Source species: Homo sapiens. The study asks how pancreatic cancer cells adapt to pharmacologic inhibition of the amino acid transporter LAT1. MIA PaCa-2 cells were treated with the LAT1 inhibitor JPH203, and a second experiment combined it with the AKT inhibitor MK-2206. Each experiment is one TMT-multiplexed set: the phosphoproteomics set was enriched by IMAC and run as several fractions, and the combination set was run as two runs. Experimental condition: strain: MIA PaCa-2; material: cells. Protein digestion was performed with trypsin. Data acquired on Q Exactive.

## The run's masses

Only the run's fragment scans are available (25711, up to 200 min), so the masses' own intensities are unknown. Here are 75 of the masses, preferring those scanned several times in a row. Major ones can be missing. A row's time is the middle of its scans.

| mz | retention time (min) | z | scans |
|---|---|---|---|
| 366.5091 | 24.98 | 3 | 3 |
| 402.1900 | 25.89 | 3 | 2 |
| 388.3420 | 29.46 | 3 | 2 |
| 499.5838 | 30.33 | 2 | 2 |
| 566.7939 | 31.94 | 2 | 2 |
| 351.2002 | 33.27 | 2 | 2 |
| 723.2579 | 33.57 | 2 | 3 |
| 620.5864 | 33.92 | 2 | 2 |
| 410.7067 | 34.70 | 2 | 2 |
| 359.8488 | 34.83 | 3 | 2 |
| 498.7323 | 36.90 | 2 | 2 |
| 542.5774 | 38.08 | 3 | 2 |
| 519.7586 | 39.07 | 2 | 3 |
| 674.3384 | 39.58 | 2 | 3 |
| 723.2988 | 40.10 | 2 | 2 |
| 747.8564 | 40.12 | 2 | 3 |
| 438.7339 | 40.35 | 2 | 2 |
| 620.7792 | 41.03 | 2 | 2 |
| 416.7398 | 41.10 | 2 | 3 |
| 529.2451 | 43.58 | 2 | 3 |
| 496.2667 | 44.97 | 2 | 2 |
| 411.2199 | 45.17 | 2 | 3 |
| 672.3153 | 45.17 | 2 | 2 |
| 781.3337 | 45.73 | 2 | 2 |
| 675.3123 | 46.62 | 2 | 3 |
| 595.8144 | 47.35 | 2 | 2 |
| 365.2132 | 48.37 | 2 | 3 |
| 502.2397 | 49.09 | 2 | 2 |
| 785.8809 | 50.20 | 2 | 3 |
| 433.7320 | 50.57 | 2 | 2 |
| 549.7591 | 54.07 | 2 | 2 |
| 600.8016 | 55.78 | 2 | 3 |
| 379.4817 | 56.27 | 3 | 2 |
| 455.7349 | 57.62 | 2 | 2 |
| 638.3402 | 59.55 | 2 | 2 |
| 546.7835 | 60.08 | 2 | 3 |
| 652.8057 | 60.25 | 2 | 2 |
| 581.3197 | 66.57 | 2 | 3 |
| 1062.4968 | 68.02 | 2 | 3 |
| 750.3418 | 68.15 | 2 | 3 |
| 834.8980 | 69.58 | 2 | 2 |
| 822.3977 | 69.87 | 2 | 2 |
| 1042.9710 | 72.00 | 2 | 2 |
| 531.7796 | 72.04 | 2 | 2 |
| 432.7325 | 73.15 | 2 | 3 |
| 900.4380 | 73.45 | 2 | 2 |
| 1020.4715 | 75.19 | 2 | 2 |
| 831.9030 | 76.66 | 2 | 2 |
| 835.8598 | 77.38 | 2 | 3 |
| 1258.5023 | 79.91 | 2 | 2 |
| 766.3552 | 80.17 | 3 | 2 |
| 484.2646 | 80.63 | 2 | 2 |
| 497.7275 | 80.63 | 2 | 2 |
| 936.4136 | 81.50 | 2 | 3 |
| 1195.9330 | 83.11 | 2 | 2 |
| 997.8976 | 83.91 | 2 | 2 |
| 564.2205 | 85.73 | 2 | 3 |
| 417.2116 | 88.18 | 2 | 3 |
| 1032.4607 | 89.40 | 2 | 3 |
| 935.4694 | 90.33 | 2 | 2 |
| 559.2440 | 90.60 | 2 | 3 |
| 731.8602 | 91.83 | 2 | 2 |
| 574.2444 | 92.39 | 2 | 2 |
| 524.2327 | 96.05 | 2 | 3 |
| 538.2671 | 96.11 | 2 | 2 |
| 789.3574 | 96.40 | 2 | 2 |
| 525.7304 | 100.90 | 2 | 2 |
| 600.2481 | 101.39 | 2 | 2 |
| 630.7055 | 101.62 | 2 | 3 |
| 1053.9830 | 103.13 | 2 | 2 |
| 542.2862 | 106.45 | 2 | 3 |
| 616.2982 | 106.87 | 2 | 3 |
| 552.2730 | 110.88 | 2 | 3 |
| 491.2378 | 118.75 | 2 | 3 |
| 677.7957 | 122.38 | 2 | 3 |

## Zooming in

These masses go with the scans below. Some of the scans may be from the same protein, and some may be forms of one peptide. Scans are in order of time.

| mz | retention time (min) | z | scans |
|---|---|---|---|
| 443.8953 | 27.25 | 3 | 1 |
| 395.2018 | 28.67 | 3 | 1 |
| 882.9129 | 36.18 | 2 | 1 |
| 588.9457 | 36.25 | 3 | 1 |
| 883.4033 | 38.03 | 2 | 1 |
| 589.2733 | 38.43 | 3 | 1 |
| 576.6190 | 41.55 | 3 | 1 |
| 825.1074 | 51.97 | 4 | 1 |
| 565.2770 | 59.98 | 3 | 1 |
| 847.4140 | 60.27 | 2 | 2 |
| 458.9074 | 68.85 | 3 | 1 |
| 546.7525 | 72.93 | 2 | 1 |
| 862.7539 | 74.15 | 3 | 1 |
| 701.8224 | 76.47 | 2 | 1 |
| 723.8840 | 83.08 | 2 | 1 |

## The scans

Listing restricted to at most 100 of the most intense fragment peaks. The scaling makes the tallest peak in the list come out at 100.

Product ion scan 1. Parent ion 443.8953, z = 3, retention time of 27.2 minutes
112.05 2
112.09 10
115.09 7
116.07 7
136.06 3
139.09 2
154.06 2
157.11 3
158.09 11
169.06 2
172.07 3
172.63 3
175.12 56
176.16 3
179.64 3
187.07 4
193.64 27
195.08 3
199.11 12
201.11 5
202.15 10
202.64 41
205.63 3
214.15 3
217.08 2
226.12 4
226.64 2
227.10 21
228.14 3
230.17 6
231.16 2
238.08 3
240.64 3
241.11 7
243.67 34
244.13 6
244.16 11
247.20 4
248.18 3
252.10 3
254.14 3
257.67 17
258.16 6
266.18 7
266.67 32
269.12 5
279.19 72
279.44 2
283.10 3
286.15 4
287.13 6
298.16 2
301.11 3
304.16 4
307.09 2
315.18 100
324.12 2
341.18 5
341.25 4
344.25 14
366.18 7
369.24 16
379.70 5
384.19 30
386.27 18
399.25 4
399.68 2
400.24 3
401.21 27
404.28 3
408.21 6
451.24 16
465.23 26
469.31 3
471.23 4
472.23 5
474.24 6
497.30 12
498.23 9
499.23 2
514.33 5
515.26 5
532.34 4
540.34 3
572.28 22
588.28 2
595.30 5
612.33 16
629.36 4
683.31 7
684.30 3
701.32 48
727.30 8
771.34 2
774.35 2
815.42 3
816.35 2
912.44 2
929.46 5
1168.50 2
Matched peaks: 175.12: y1 +R; 304.16: y2 +E; 401.21: y3 +P; 201.11: y3++; 515.26: y4 +N; 572.28: y5 +G; 701.32: y6 +E; 816.35: y7 +N[Deamidated]; 386.27: b1 +[TMT6plex]-R; 193.64: b1++; 514.33: b2 +Q; 257.67: b2++; 629.36: b3 +N[Deamidated]; 315.18: b3++; 379.70: b4++ +E; 815.42: b5 +G; 408.21: b5++; 929.46: b6 +N; 465.23: b6++; 157.11: y1-H2O; 158.09: y1-NH3; 286.15: y2-H2O; 287.13: y2-NH3; 384.19: y3-NH3; 498.23: y4-NH3; 683.31: y6-H2O; 684.30: y6-NH3; 399.68: y7-H2O++; 497.30: b2-NH3; 612.33: b3-NH3; 912.44: b6-NH3; 169.06: internal EG-H2O; 172.07: internal GN; 187.07: internal EG; 199.11: internal PE-CO; 227.10: internal PE; 269.12: internal GNP; 283.10: internal EGN-H2O; 301.11: internal EGN; 112.09: Imm-R-NH3; 230.17: tag ion
Proposed sequence: [TMT6plex]-RQN[Deamidated]EGNPER
Assignment confidence: 99%

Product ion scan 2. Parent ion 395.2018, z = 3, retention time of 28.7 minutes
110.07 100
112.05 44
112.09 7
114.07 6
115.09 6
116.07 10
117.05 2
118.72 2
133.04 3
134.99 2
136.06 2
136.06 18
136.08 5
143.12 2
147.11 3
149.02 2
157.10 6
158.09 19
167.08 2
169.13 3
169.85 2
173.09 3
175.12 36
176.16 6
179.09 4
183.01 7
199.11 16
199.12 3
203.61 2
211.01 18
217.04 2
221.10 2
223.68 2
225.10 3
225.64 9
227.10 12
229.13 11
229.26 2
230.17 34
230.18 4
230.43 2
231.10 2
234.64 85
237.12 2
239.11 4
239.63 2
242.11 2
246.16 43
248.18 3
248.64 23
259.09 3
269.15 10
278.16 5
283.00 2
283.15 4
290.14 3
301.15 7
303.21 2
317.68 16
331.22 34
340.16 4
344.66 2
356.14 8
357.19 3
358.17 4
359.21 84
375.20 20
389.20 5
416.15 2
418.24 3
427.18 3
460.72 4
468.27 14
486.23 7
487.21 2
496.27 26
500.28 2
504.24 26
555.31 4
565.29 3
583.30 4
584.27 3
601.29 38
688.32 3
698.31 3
Matched peaks: 175.12: y1 +R; 246.16: y2 +A; 375.20: y3 +E; 504.24: y4 +E; 601.29: y5 +P; 301.15: y5++; 688.32: y6 +S; 344.66: y6++; 359.21: b1 +[TMT6plex]-E; 496.27: b2 +H; 248.64: b2++; 583.30: b3 +S; 158.09: y1-NH3; 229.13: y2-NH3; 357.19: y3-H2O; 358.17: y3-NH3; 486.23: y4-H2O; 487.21: y4-NH3; 584.27: y5-NH3; 239.63: b2-H2O++; 565.29: b3-H2O; 283.15: b3-H2O++; 460.72: b6-H2O++; 331.22: a1; 468.27: a2; 555.31: a3; 389.20: p-H2O+++; 199.11: internal PE-CO; 225.10: internal HS; 227.10: internal PE; 231.10: internal EE-CO; 259.09: internal EE; 356.14: internal PEE; 427.18: internal PEEA; 110.07: Imm-H; 112.09: Imm-R-NH3; 230.17: tag ion
Proposed sequence: [TMT6plex]-EHSPEEAR
Assignment confidence: 99%

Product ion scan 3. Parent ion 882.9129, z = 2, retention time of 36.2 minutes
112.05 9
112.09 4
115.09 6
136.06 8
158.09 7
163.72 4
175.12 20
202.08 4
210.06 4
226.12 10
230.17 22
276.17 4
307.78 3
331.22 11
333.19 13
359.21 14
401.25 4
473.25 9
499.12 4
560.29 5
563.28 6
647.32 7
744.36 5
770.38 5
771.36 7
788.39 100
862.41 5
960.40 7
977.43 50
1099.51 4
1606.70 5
Matched peaks: 175.12: y1 +R; 276.17: y2 +T; 333.19: y3 +G; 563.28: y5 +TE; 788.39: y7 +PQ; 359.21: b1 +[TMT6plex]-E; 473.25: b2 +N; 560.29: b3 +S; 647.32: b4 +S; 862.41: b6 +SQ; 977.43: b7 +D; 158.09: y1-NH3; 770.38: y7-H2O; 771.36: y7-NH3; 960.40: b7-NH3; 331.22: a1; 202.08: internal NS; 226.12: internal PQ; 112.09: Imm-R-NH3; 230.17: tag ion
Proposed sequence: [TMT6plex]-ENSSSQDPQTEGTR
Assignment confidence: 99%

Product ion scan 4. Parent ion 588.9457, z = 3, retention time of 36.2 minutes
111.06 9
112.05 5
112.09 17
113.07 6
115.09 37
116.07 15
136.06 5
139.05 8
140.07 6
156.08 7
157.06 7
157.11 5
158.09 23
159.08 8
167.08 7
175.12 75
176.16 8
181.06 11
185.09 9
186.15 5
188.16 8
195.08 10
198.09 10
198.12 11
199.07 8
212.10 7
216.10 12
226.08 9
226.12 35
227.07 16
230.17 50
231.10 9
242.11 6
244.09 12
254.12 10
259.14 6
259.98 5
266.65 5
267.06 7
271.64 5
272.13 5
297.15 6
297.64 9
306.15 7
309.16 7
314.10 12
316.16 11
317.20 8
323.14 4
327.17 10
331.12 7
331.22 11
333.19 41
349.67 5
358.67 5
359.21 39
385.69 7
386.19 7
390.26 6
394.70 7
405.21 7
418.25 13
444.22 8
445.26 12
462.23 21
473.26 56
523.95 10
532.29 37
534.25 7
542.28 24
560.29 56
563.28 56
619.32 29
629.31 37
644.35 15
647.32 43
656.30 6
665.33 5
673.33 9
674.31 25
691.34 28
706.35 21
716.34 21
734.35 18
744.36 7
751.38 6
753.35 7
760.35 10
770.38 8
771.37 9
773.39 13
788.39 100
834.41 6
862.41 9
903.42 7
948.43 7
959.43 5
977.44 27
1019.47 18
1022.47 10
The same neutral mass as scan 3, at another charge and at about the same time. The peaks in common include that scan's b3, b4, b6, b7, y1, y3, y5 and y7.
Matched peaks: 175.12: y1 +R; 333.19: y3 +GT; 462.23: y4 +E; 563.28: y5 +T; 691.34: y6 +Q; 788.39: y7 +P; 394.70: y7++; 903.42: y8 +D; 359.21: b1 +[TMT6plex]-E; 473.26: b2 +N; 560.29: b3 +S; 647.32: b4 +S; 734.35: b5 +S; 862.41: b6 +Q; 977.44: b7 +D; 157.11: y1-H2O; 158.09: y1-NH3; 259.14: y2-NH3; 316.16: y3-NH3; 444.22: y4-H2O; 673.33: y6-H2O; 674.31: y6-NH3; 770.38: y7-H2O; 771.37: y7-NH3; 385.69: y7-H2O++; 386.19: y7-NH3++; 542.28: b3-H2O; 629.31: b4-H2O; 716.34: b5-H2O; 959.43: b7-H2O; 331.22: a1; 445.26: a2; 532.29: a3; 619.32: a4; 706.35: a5; 834.41: a6; 159.08: internal GT; 198.09: internal SQ-H2O; 198.12: internal PQ-CO; 216.10: internal SQ; 226.12: internal PQ; 231.10: internal TE; 244.09: internal QD; 309.16: internal PQT-H2O; 327.17: internal PQT; 331.12: internal SQD; 112.09: Imm-R-NH3; 230.17: tag ion
Proposed sequence: [TMT6plex]-ENSSSQDPQTEGTR
Assignment confidence: 99%

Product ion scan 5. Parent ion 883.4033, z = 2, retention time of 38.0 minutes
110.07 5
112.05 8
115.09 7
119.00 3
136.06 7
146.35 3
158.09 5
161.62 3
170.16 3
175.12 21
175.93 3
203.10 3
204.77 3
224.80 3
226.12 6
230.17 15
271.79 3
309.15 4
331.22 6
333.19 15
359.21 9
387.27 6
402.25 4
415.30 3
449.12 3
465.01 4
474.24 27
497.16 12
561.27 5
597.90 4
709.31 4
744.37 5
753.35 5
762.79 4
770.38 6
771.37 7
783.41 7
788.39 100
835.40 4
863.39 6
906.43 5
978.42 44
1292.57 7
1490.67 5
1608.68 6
Compared with scan 4, the neutral mass is about 0.98 Da heavier. The peaks in common include that scan's b1, y1, y3 and y7. Shifted by that mass: scan 4's b2 to 474.24, b3 to 561.27, b6 to 863.39, b7 to 978.42.
Matched peaks: 175.12: y1 +R; 333.19: y3 +GT; 788.39: y7; 1292.57: y12; 359.21: b1 +[TMT6plex]-E; 474.24: b2 +N[Deamidated]; 561.27: b3 +S; 863.39: b6 +SSQ; 978.42: b7 +D; 158.09: y1-NH3; 770.38: y7-H2O; 771.37: y7-NH3; 331.22: a1; 835.40: a6; 226.12: internal PQ; 230.17: tag ion
Proposed sequence: [TMT6plex]-EN[Deamidated]SSSQDPQTEGTR
Assignment confidence: 99%

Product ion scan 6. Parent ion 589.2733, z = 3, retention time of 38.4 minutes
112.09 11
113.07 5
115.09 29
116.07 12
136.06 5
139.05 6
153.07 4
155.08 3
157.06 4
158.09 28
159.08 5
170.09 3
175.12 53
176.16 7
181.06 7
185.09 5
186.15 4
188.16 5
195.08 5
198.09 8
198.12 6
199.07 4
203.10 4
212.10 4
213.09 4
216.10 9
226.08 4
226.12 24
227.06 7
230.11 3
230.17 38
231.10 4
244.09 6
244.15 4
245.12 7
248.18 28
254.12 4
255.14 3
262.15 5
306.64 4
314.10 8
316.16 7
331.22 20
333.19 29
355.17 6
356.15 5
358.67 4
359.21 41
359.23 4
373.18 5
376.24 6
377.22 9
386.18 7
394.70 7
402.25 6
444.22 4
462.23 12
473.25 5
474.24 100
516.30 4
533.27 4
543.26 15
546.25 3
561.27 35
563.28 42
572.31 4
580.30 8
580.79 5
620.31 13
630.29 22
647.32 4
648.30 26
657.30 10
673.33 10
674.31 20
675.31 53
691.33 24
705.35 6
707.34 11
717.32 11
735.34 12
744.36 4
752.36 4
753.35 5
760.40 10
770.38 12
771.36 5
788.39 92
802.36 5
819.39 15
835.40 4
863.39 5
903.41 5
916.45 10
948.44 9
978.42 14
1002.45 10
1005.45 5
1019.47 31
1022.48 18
Same neutral mass as scan 5, at another charge and at about the same time. Recurring here: that scan's b1, b2, b3, b6, b7, y1, y3 and y7.
Matched peaks: 175.12: y1 +R; 333.19: y3 +GT; 462.23: y4 +E; 563.28: y5 +T; 691.33: y6 +Q; 788.39: y7 +P; 394.70: y7++; 903.41: y8 +D; 359.21: b1 +[TMT6plex]-E; 474.24: b2 +N[Deamidated]; 561.27: b3 +S; 648.30: b4 +S; 735.34: b5 +S; 863.39: b6 +Q; 978.42: b7 +D; 158.09: y1-NH3; 316.16: y3-NH3; 444.22: y4-H2O; 546.25: y5-NH3; 673.33: y6-H2O; 674.31: y6-NH3; 770.38: y7-H2O; 771.36: y7-NH3; 386.18: y7-NH3++; 543.26: b3-H2O; 630.29: b4-H2O; 717.32: b5-H2O; 331.22: a1; 533.27: a3; 620.31: a4; 707.34: a5; 835.40: a6; 159.08: internal GT; 185.09: internal DP-CO; 198.09: internal SQ-H2O; 198.12: internal PQ-CO; 203.10: internal TE-CO; 212.10: internal QT-H2O; 213.09: internal DP; 216.10: internal SQ; 226.12: internal PQ; 230.11: internal QT; 231.10: internal TE; 244.09: internal QD; 112.09: Imm-R-NH3; 230.17: tag ion
Proposed sequence: [TMT6plex]-EN[Deamidated]SSSQDPQTEGTR
Assignment confidence: 98%

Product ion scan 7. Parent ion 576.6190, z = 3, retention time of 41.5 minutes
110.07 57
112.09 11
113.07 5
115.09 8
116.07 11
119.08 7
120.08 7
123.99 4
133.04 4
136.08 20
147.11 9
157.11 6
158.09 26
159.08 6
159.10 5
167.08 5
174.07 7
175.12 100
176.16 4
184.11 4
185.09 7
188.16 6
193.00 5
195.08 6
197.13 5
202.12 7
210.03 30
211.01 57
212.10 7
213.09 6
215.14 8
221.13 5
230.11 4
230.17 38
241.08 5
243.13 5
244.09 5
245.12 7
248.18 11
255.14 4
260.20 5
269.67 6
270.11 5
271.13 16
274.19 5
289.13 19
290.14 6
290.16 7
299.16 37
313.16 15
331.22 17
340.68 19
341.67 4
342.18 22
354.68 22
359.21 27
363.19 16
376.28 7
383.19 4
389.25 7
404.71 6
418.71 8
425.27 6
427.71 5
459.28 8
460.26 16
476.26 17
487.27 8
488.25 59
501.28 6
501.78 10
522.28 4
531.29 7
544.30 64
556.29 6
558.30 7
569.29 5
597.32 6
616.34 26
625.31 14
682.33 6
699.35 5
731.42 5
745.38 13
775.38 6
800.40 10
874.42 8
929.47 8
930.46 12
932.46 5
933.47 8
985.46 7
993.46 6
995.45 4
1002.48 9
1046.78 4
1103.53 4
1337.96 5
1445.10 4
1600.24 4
Matched peaks: 175.12: y1 +R; 616.34: y6; 745.38: y7 +E; 874.42: y8 +E; 1002.48: y9 +Q; 1103.53: y10 +T; 359.21: b1 +[TMT6plex]-E; 488.25: b2 +E; 625.31: b3 +H; 313.16: b3++; 427.71: b5++ +TQ; 157.11: y1-H2O; 158.09: y1-NH3; 245.12: y2-NH3; 342.18: y3-NH3; 221.13: y4-NH3++; 985.46: y9-NH3; 354.68: b4-H2O++; 418.71: b5-H2O++; 331.22: a1; 460.26: a2; 597.32: a3; 110.07: Imm-H; 112.09: Imm-R-NH3; 230.17: tag ion
Proposed sequence: [TMT6plex]-EEHTQEEGTVPSR
Assignment confidence: 99%

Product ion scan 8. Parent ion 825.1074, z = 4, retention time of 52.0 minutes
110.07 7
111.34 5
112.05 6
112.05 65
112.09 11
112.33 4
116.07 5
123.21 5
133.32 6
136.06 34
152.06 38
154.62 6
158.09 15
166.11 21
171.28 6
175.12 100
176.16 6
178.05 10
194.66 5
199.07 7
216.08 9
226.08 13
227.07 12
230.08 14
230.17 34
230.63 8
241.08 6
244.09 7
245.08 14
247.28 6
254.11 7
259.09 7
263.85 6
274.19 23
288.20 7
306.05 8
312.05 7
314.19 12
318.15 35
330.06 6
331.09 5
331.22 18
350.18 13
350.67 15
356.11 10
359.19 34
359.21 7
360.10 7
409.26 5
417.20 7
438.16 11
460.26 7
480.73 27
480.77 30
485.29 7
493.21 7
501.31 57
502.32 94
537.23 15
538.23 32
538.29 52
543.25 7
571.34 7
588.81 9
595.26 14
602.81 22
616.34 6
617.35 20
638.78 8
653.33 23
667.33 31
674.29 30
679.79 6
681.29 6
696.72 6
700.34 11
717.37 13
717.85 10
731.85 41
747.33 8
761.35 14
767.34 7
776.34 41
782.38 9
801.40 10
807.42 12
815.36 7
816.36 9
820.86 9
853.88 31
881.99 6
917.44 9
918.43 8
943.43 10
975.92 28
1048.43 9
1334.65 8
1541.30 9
Matched peaks: 175.12: y1 +R; 331.22: y2 +R; 166.11: y2++; 460.26: y3 +E; 230.63: y3++; 717.37: y5 +QE; 359.19: y5++; 480.73: y7++ +QD; 538.23: y8++ +D; 595.26: y10++ +GG; 638.78: y11++ +S; 674.29: y12++ +A; 359.21: b1 +[TMT6plex]-E; 480.77: b4++ +K[TMT6plex]ED; 538.29: b5++ +D; 602.81: b6++ +E; 667.33: b7++ +E; 731.85: b8++ +E; 853.88: b10++ +ED; 975.92: b12++ +ED; 158.09: y1-NH3; 314.19: y2-NH3; 700.34: y5-NH3; 350.18: y5-H2O++; 350.67: y5-NH3++; 815.36: y6-NH3; 943.43: y7-NH3; 820.86: p-NH3++++; 227.07: internal ED-H2O; 230.08: internal GGD; 241.08: internal EE-H2O; 244.09: internal DQ; 245.08: internal ED; 259.09: internal EE; 360.10: internal EDD; 543.25: internal QEER; 112.09: Imm-R-NH3; 230.17: tag ion
Proposed sequence: [TMT6plex]-EK[TMT6plex]EDDEEEEDEDASGGDQDQEERR
Assignment confidence: 99%

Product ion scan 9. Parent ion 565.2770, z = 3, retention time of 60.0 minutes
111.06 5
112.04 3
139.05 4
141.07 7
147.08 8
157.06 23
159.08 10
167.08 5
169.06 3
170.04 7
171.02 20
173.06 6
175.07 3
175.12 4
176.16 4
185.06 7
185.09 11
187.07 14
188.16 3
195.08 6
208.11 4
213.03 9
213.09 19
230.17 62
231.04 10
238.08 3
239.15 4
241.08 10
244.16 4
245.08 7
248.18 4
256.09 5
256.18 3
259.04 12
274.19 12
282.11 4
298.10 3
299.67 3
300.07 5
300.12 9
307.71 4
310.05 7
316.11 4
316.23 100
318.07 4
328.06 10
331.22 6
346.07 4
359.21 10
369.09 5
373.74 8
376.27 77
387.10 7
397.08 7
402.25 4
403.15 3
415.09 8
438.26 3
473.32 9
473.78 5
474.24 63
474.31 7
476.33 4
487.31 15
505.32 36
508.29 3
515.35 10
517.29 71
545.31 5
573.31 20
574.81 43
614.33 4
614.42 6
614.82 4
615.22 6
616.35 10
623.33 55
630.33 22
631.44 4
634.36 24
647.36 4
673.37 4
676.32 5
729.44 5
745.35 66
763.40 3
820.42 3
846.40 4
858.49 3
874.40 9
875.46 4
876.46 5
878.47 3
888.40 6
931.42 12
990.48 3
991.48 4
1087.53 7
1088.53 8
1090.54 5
Matched peaks: 376.27: y1 +K[TMT6plex]; 505.32: y2 +E; 634.36: y3 +E; 763.40: y4 +E; 820.42: y5 +G; 359.21: b1 +[TMT6plex]-E; 474.24: b2 +D; 573.31: b3 +V; 630.33: b4 +G; 745.35: b5 +D; 874.40: b6 +E; 931.42: b7 +G; 487.31: y2-H2O; 244.16: y2-H2O++; 616.35: y3-H2O; 331.22: a1; 545.31: a3; 846.40: a6; 298.10: internal EGE-H2O; 316.11: internal EGE; 230.17: tag ion
Proposed sequence: [TMT6plex]-EDVGDEGEEEK[TMT6plex]
Assignment confidence: 99%

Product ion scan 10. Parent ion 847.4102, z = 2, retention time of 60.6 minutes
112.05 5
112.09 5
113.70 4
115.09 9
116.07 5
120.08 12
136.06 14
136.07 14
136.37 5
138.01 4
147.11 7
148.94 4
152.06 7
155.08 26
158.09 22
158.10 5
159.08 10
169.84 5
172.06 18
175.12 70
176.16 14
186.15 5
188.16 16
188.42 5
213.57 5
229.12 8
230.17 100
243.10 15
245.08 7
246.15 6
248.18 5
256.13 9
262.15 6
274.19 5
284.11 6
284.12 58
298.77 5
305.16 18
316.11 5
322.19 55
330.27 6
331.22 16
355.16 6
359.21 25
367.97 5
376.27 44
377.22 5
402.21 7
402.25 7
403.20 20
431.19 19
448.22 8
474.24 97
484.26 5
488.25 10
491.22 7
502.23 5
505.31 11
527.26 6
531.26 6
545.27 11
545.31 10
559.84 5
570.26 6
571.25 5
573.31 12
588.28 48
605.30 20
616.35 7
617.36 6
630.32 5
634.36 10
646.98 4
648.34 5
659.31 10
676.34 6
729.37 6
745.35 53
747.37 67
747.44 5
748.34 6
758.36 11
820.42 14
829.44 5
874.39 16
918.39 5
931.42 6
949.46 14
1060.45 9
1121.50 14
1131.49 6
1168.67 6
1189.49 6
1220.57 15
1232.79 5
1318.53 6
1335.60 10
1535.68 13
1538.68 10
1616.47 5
Same neutral mass as scan 9, in a different charge state. Shared peaks include scan 9's b4, b5, b6, b7, y1, y2, y3 and y5.
Matched peaks: 376.27: y1 +K[TMT6plex]; 505.31: y2 +E; 634.36: y3 +E; 820.42: y5 +GE; 949.46: y6 +E; 1121.50: y8 +GD; 1220.57: y9 +V; 1335.60: y10 +D; 359.21: b1 +[TMT6plex]-E; 474.24: b2 +D; 573.31: b3 +V; 630.32: b4 +G; 745.35: b5 +D; 874.39: b6 +E; 931.42: b7 +G; 1060.45: b8 +E; 1189.49: b9 +E; 1318.53: b10 +E; 616.35: y3-H2O; 659.31: y10-H2O++; 331.22: a1; 545.31: a3; 316.11: internal EGE; 230.17: tag ion
Proposed sequence: [TMT6plex]-EDVGDEGEEEK[TMT6plex]
Assignment confidence: 99%

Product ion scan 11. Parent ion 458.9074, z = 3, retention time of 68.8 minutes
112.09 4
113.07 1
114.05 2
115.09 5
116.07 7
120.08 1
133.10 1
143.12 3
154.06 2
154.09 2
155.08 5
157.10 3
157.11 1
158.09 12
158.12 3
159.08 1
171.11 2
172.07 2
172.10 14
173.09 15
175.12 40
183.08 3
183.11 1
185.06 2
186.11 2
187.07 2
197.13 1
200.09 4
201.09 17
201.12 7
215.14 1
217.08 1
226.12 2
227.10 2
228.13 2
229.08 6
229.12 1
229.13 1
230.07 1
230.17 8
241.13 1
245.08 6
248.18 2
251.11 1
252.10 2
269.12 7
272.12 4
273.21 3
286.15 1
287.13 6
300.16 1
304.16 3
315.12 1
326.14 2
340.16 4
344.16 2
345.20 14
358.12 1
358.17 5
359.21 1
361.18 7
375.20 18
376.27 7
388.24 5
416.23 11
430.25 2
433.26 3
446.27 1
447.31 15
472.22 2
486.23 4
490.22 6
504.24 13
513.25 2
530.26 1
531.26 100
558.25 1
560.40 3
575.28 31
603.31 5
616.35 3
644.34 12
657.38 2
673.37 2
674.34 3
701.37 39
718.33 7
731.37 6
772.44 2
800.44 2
Matched peaks: 175.12: y1 +R; 304.16: y2 +E; 375.20: y3 +A; 504.24: y4 +E; 575.28: y5 +A; 674.34: y6 +V; 731.37: y7 +G; 345.20: b1 +[TMT6plex]-D; 416.23: b2 +A; 531.26: b3 +D; 644.34: b4 +I; 701.37: b5 +G; 800.44: b6 +V; 157.11: y1-H2O; 158.09: y1-NH3; 286.15: y2-H2O; 287.13: y2-NH3; 358.17: y3-NH3; 486.23: y4-H2O; 558.25: y5-NH3; 513.25: b3-H2O; 388.24: a2; 616.35: a4; 673.37: a5; 772.44: a6; 143.12: internal IG-CO; 157.10: internal GV; 159.08: internal AD-CO; 171.11: internal IG; 173.09: internal AE-CO; 183.08: internal AE-H2O; 187.07: internal AD; 201.09: internal AE; 201.12: internal DI-CO; 228.13: internal GVA; 229.12: internal DI; 272.12: internal AEA; 300.16: internal ADI; 112.09: Imm-R-NH3; 230.17: tag ion
Proposed sequence: [TMT6plex]-DADIGVAEAER
Assignment confidence: 99%

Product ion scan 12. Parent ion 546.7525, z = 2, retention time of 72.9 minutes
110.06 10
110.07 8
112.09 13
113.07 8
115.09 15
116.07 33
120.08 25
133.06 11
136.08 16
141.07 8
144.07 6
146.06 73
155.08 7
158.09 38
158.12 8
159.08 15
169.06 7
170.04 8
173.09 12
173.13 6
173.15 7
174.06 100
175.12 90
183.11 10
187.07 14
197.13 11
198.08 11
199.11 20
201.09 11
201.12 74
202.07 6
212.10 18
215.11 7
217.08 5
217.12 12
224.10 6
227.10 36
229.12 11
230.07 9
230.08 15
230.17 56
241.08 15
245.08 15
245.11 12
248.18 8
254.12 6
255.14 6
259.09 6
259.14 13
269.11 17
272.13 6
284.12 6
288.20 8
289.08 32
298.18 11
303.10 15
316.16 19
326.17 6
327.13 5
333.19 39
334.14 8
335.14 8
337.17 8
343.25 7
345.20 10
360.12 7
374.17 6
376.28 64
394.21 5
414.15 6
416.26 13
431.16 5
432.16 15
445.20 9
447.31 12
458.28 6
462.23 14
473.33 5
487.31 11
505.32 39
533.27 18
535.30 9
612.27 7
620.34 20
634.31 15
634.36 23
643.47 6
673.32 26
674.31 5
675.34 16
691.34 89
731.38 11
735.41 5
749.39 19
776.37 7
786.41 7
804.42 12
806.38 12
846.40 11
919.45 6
Matched peaks: 175.12: y1 +R; 333.19: y3 +GT; 462.23: y4 +E; 533.27: y5 +A; 634.31: y6 +T; 691.34: y7 +G; 804.42: y8 +L; 919.45: y9 +D; 174.06: b1 +[Acetyl]-M; 289.08: b2 +D; 158.09: y1-NH3; 259.14: y2-NH3; 316.16: y3-NH3; 445.20: y4-NH3; 673.32: y7-H2O; 674.31: y7-NH3; 337.17: y7-H2O++; 786.41: y8-H2O; 146.06: a1; 374.17: a3; 112.09: Imm-R-NH3
Proposed sequence: [Acetyl]-MDLGTAEGTR
Assignment confidence: 99%

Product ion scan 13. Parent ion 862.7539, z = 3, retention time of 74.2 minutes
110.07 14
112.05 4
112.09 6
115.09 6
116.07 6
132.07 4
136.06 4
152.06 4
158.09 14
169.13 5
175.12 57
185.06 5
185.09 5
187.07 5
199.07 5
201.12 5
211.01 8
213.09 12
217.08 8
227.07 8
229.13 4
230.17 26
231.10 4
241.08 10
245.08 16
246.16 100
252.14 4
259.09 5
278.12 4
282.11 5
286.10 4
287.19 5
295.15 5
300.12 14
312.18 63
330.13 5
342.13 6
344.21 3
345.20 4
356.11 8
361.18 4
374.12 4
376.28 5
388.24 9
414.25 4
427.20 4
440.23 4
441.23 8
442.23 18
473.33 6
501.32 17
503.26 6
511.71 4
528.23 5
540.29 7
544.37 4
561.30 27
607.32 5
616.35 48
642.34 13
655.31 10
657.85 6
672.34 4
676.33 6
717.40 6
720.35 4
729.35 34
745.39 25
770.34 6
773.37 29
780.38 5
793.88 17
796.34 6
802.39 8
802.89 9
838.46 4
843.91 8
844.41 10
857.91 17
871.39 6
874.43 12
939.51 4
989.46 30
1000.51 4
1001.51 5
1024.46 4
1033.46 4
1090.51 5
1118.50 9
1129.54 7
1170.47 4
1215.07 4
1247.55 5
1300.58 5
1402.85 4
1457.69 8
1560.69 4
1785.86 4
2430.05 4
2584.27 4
Matched peaks: 175.12: y1 +R; 246.16: y2 +A; 361.18: y3 +D; 561.30: y5 +SI; 676.33: y6 +D; 773.37: y7 +P; 1000.51: y9 +QV; 1129.54: y10 +E; 503.26: b3 +[TMT6plex]-SGE; 607.32: b10++; 1457.69: b12 +ED; 729.35: b12++; 793.88: b13++ +E; 857.91: b14++ +Q; 158.09: y1-NH3; 229.13: y2-NH3; 642.34: b4-NH3; 838.46: b6-NH3; 939.51: b7-NH3; 720.35: b12-H2O++; 282.11: internal PDS-H2O; 300.12: internal PDS; 356.11: internal EED-H2O; 374.12: internal EED; 528.23: internal PDSID; 112.09: Imm-R-NH3; 230.17: tag ion; 1001.51: y9 isotope
Proposed sequence: [TMT6plex]-SGERPVTAGEEDEQVPDSIDAR
Assignment confidence: 99%

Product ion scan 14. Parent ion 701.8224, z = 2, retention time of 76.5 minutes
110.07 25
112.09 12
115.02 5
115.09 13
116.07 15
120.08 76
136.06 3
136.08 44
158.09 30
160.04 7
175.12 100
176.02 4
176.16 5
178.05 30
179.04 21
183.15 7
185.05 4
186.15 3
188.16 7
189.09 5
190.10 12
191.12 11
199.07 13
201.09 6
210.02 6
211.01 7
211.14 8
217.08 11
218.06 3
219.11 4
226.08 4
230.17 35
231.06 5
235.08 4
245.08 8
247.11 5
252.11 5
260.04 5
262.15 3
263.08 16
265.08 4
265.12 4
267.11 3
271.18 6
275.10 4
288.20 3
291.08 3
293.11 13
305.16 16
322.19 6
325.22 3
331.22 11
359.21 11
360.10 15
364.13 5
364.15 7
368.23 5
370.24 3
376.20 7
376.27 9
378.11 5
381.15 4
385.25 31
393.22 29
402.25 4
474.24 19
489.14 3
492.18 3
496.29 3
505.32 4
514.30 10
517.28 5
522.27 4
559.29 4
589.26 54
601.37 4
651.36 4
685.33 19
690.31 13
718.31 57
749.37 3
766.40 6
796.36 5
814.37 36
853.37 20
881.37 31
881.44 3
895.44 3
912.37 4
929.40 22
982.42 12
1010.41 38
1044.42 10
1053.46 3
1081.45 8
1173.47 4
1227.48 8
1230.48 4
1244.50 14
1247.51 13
Matched peaks: 175.12: y1 +R; 322.19: y2 +F; 393.22: y3 +A; 522.27: y4 +E; 685.33: y5 +Y; 814.37: y6 +E; 929.40: y7 +D; 1044.42: y8 +D; 359.21: b1 +[TMT6plex]-E; 474.24: b2 +D; 589.26: b3 +D; 718.31: b4 +E; 881.37: b5 +Y; 1010.41: b6 +E; 1081.45: b7 +A; 158.09: y1-NH3; 305.16: y2-NH3; 376.20: y3-NH3; 796.36: y6-H2O; 912.37: y7-NH3; 331.22: a1; 690.31: a4; 853.37: a5; 982.42: a6; 1053.46: a7; 191.12: internal AF-CO; 201.09: internal EA; 217.08: internal DE-CO; 219.11: internal AF; 231.06: internal DD; 245.08: internal DE; 265.12: internal EY-CO; 275.10: internal EY-H2O; 293.11: internal EY; 360.10: internal DDE; 364.15: internal YEA; 112.09: Imm-R-NH3; 120.08: Imm-F; 136.08: Imm-Y; 230.17: tag ion
Proposed sequence: [TMT6plex]-EDDEYEAFR
Assignment confidence: 99%

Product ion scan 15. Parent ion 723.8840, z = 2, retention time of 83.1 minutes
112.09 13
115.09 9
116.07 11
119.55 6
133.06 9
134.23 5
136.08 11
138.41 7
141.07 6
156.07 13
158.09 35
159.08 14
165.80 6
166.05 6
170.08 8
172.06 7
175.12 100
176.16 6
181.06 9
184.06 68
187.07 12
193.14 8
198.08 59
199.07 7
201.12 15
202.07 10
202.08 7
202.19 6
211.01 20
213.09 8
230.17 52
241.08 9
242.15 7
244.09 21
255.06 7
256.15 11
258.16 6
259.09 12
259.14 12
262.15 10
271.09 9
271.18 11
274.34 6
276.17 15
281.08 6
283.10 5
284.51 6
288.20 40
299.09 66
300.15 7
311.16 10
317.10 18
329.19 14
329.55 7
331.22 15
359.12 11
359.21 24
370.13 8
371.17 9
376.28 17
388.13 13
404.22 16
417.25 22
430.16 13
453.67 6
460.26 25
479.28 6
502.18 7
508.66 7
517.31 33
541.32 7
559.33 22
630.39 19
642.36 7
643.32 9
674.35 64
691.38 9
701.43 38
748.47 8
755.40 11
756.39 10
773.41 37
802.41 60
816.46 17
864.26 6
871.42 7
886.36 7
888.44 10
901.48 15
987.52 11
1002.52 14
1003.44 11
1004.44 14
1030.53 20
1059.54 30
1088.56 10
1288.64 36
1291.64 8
Matched peaks: 175.12: y1 +R; 288.20: y2 +L; 417.25: y3 +E; 773.41: y6 +QVE; 888.44: y7 +D; 987.52: y8 +V; 1088.56: y9 +T; 359.21: b1 +[TMT6plex]-E; 460.26: b2 +T; 559.33: b3 +V; 674.35: b4 +D; 802.41: b5 +Q; 901.48: b6 +V; 1030.53: b7 +E; 158.09: y1-NH3; 271.18: y2-NH3; 755.40: y6-H2O; 756.39: y6-NH3; 871.42: y7-NH3; 541.32: b3-H2O; 331.22: a1; 112.09: Imm-R-NH3; 230.17: tag ion
Proposed sequence: [TMT6plex]-ETVDQVEELR
Assignment confidence: 99%

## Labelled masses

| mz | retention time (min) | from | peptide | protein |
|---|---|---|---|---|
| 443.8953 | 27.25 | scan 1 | [TMT6plex]-RQN[Deamidated]EGNPER | PPHLN1 |
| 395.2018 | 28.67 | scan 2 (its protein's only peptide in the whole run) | [TMT6plex]-EHSPEEAR | AP5B1 (rests on one peptide) |
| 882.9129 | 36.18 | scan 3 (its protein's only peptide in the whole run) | [TMT6plex]-ENSSSQDPQTEGTR | PVR (rests on one peptide) |
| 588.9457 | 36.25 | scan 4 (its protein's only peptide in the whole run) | [TMT6plex]-ENSSSQDPQTEGTR | PVR (rests on one peptide) |
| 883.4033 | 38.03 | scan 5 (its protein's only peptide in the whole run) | [TMT6plex]-EN[Deamidated]SSSQDPQTEGTR | PVR (rests on one peptide) |
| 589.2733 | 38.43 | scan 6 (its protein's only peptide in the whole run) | [TMT6plex]-EN[Deamidated]SSSQDPQTEGTR | PVR (rests on one peptide) |
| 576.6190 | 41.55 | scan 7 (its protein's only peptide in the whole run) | [TMT6plex]-EEHTQEEGTVPSR | ETV3 (rests on one peptide) |
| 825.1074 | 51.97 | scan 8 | [TMT6plex]-EK[TMT6plex]EDDEEEEDEDASGGDQDQEERR | RAD21 |
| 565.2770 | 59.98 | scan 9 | [TMT6plex]-EDVGDEGEEEK[TMT6plex] | DYNC1H1 |
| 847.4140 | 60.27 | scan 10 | [TMT6plex]-EDVGDEGEEEK[TMT6plex] | DYNC1H1 |
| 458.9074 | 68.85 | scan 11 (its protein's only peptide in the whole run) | [TMT6plex]-DADIGVAEAER | FLOT2 (rests on one peptide) |
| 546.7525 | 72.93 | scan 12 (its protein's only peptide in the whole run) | [Acetyl]-MDLGTAEGTR | CASZ1 (rests on one peptide) |
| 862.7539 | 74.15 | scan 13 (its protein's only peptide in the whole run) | [TMT6plex]-SGERPVTAGEEDEQVPDSIDAR | CIAO2B (rests on one peptide) |
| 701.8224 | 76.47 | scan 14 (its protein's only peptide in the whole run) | [TMT6plex]-EDDEYEAFR | SUGP1 (rests on one peptide) |
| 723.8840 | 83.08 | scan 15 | [TMT6plex]-ETVDQVEELR | DYNC1H1 |

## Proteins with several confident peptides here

- Scans 9, 10 and 15: 2 peptides of Cytoplasmic dynein 1 heavy chain 1 (DYNC1H1, Q14204). These scans cover residues 86-96 and 3210-3219 of its 4646 residues.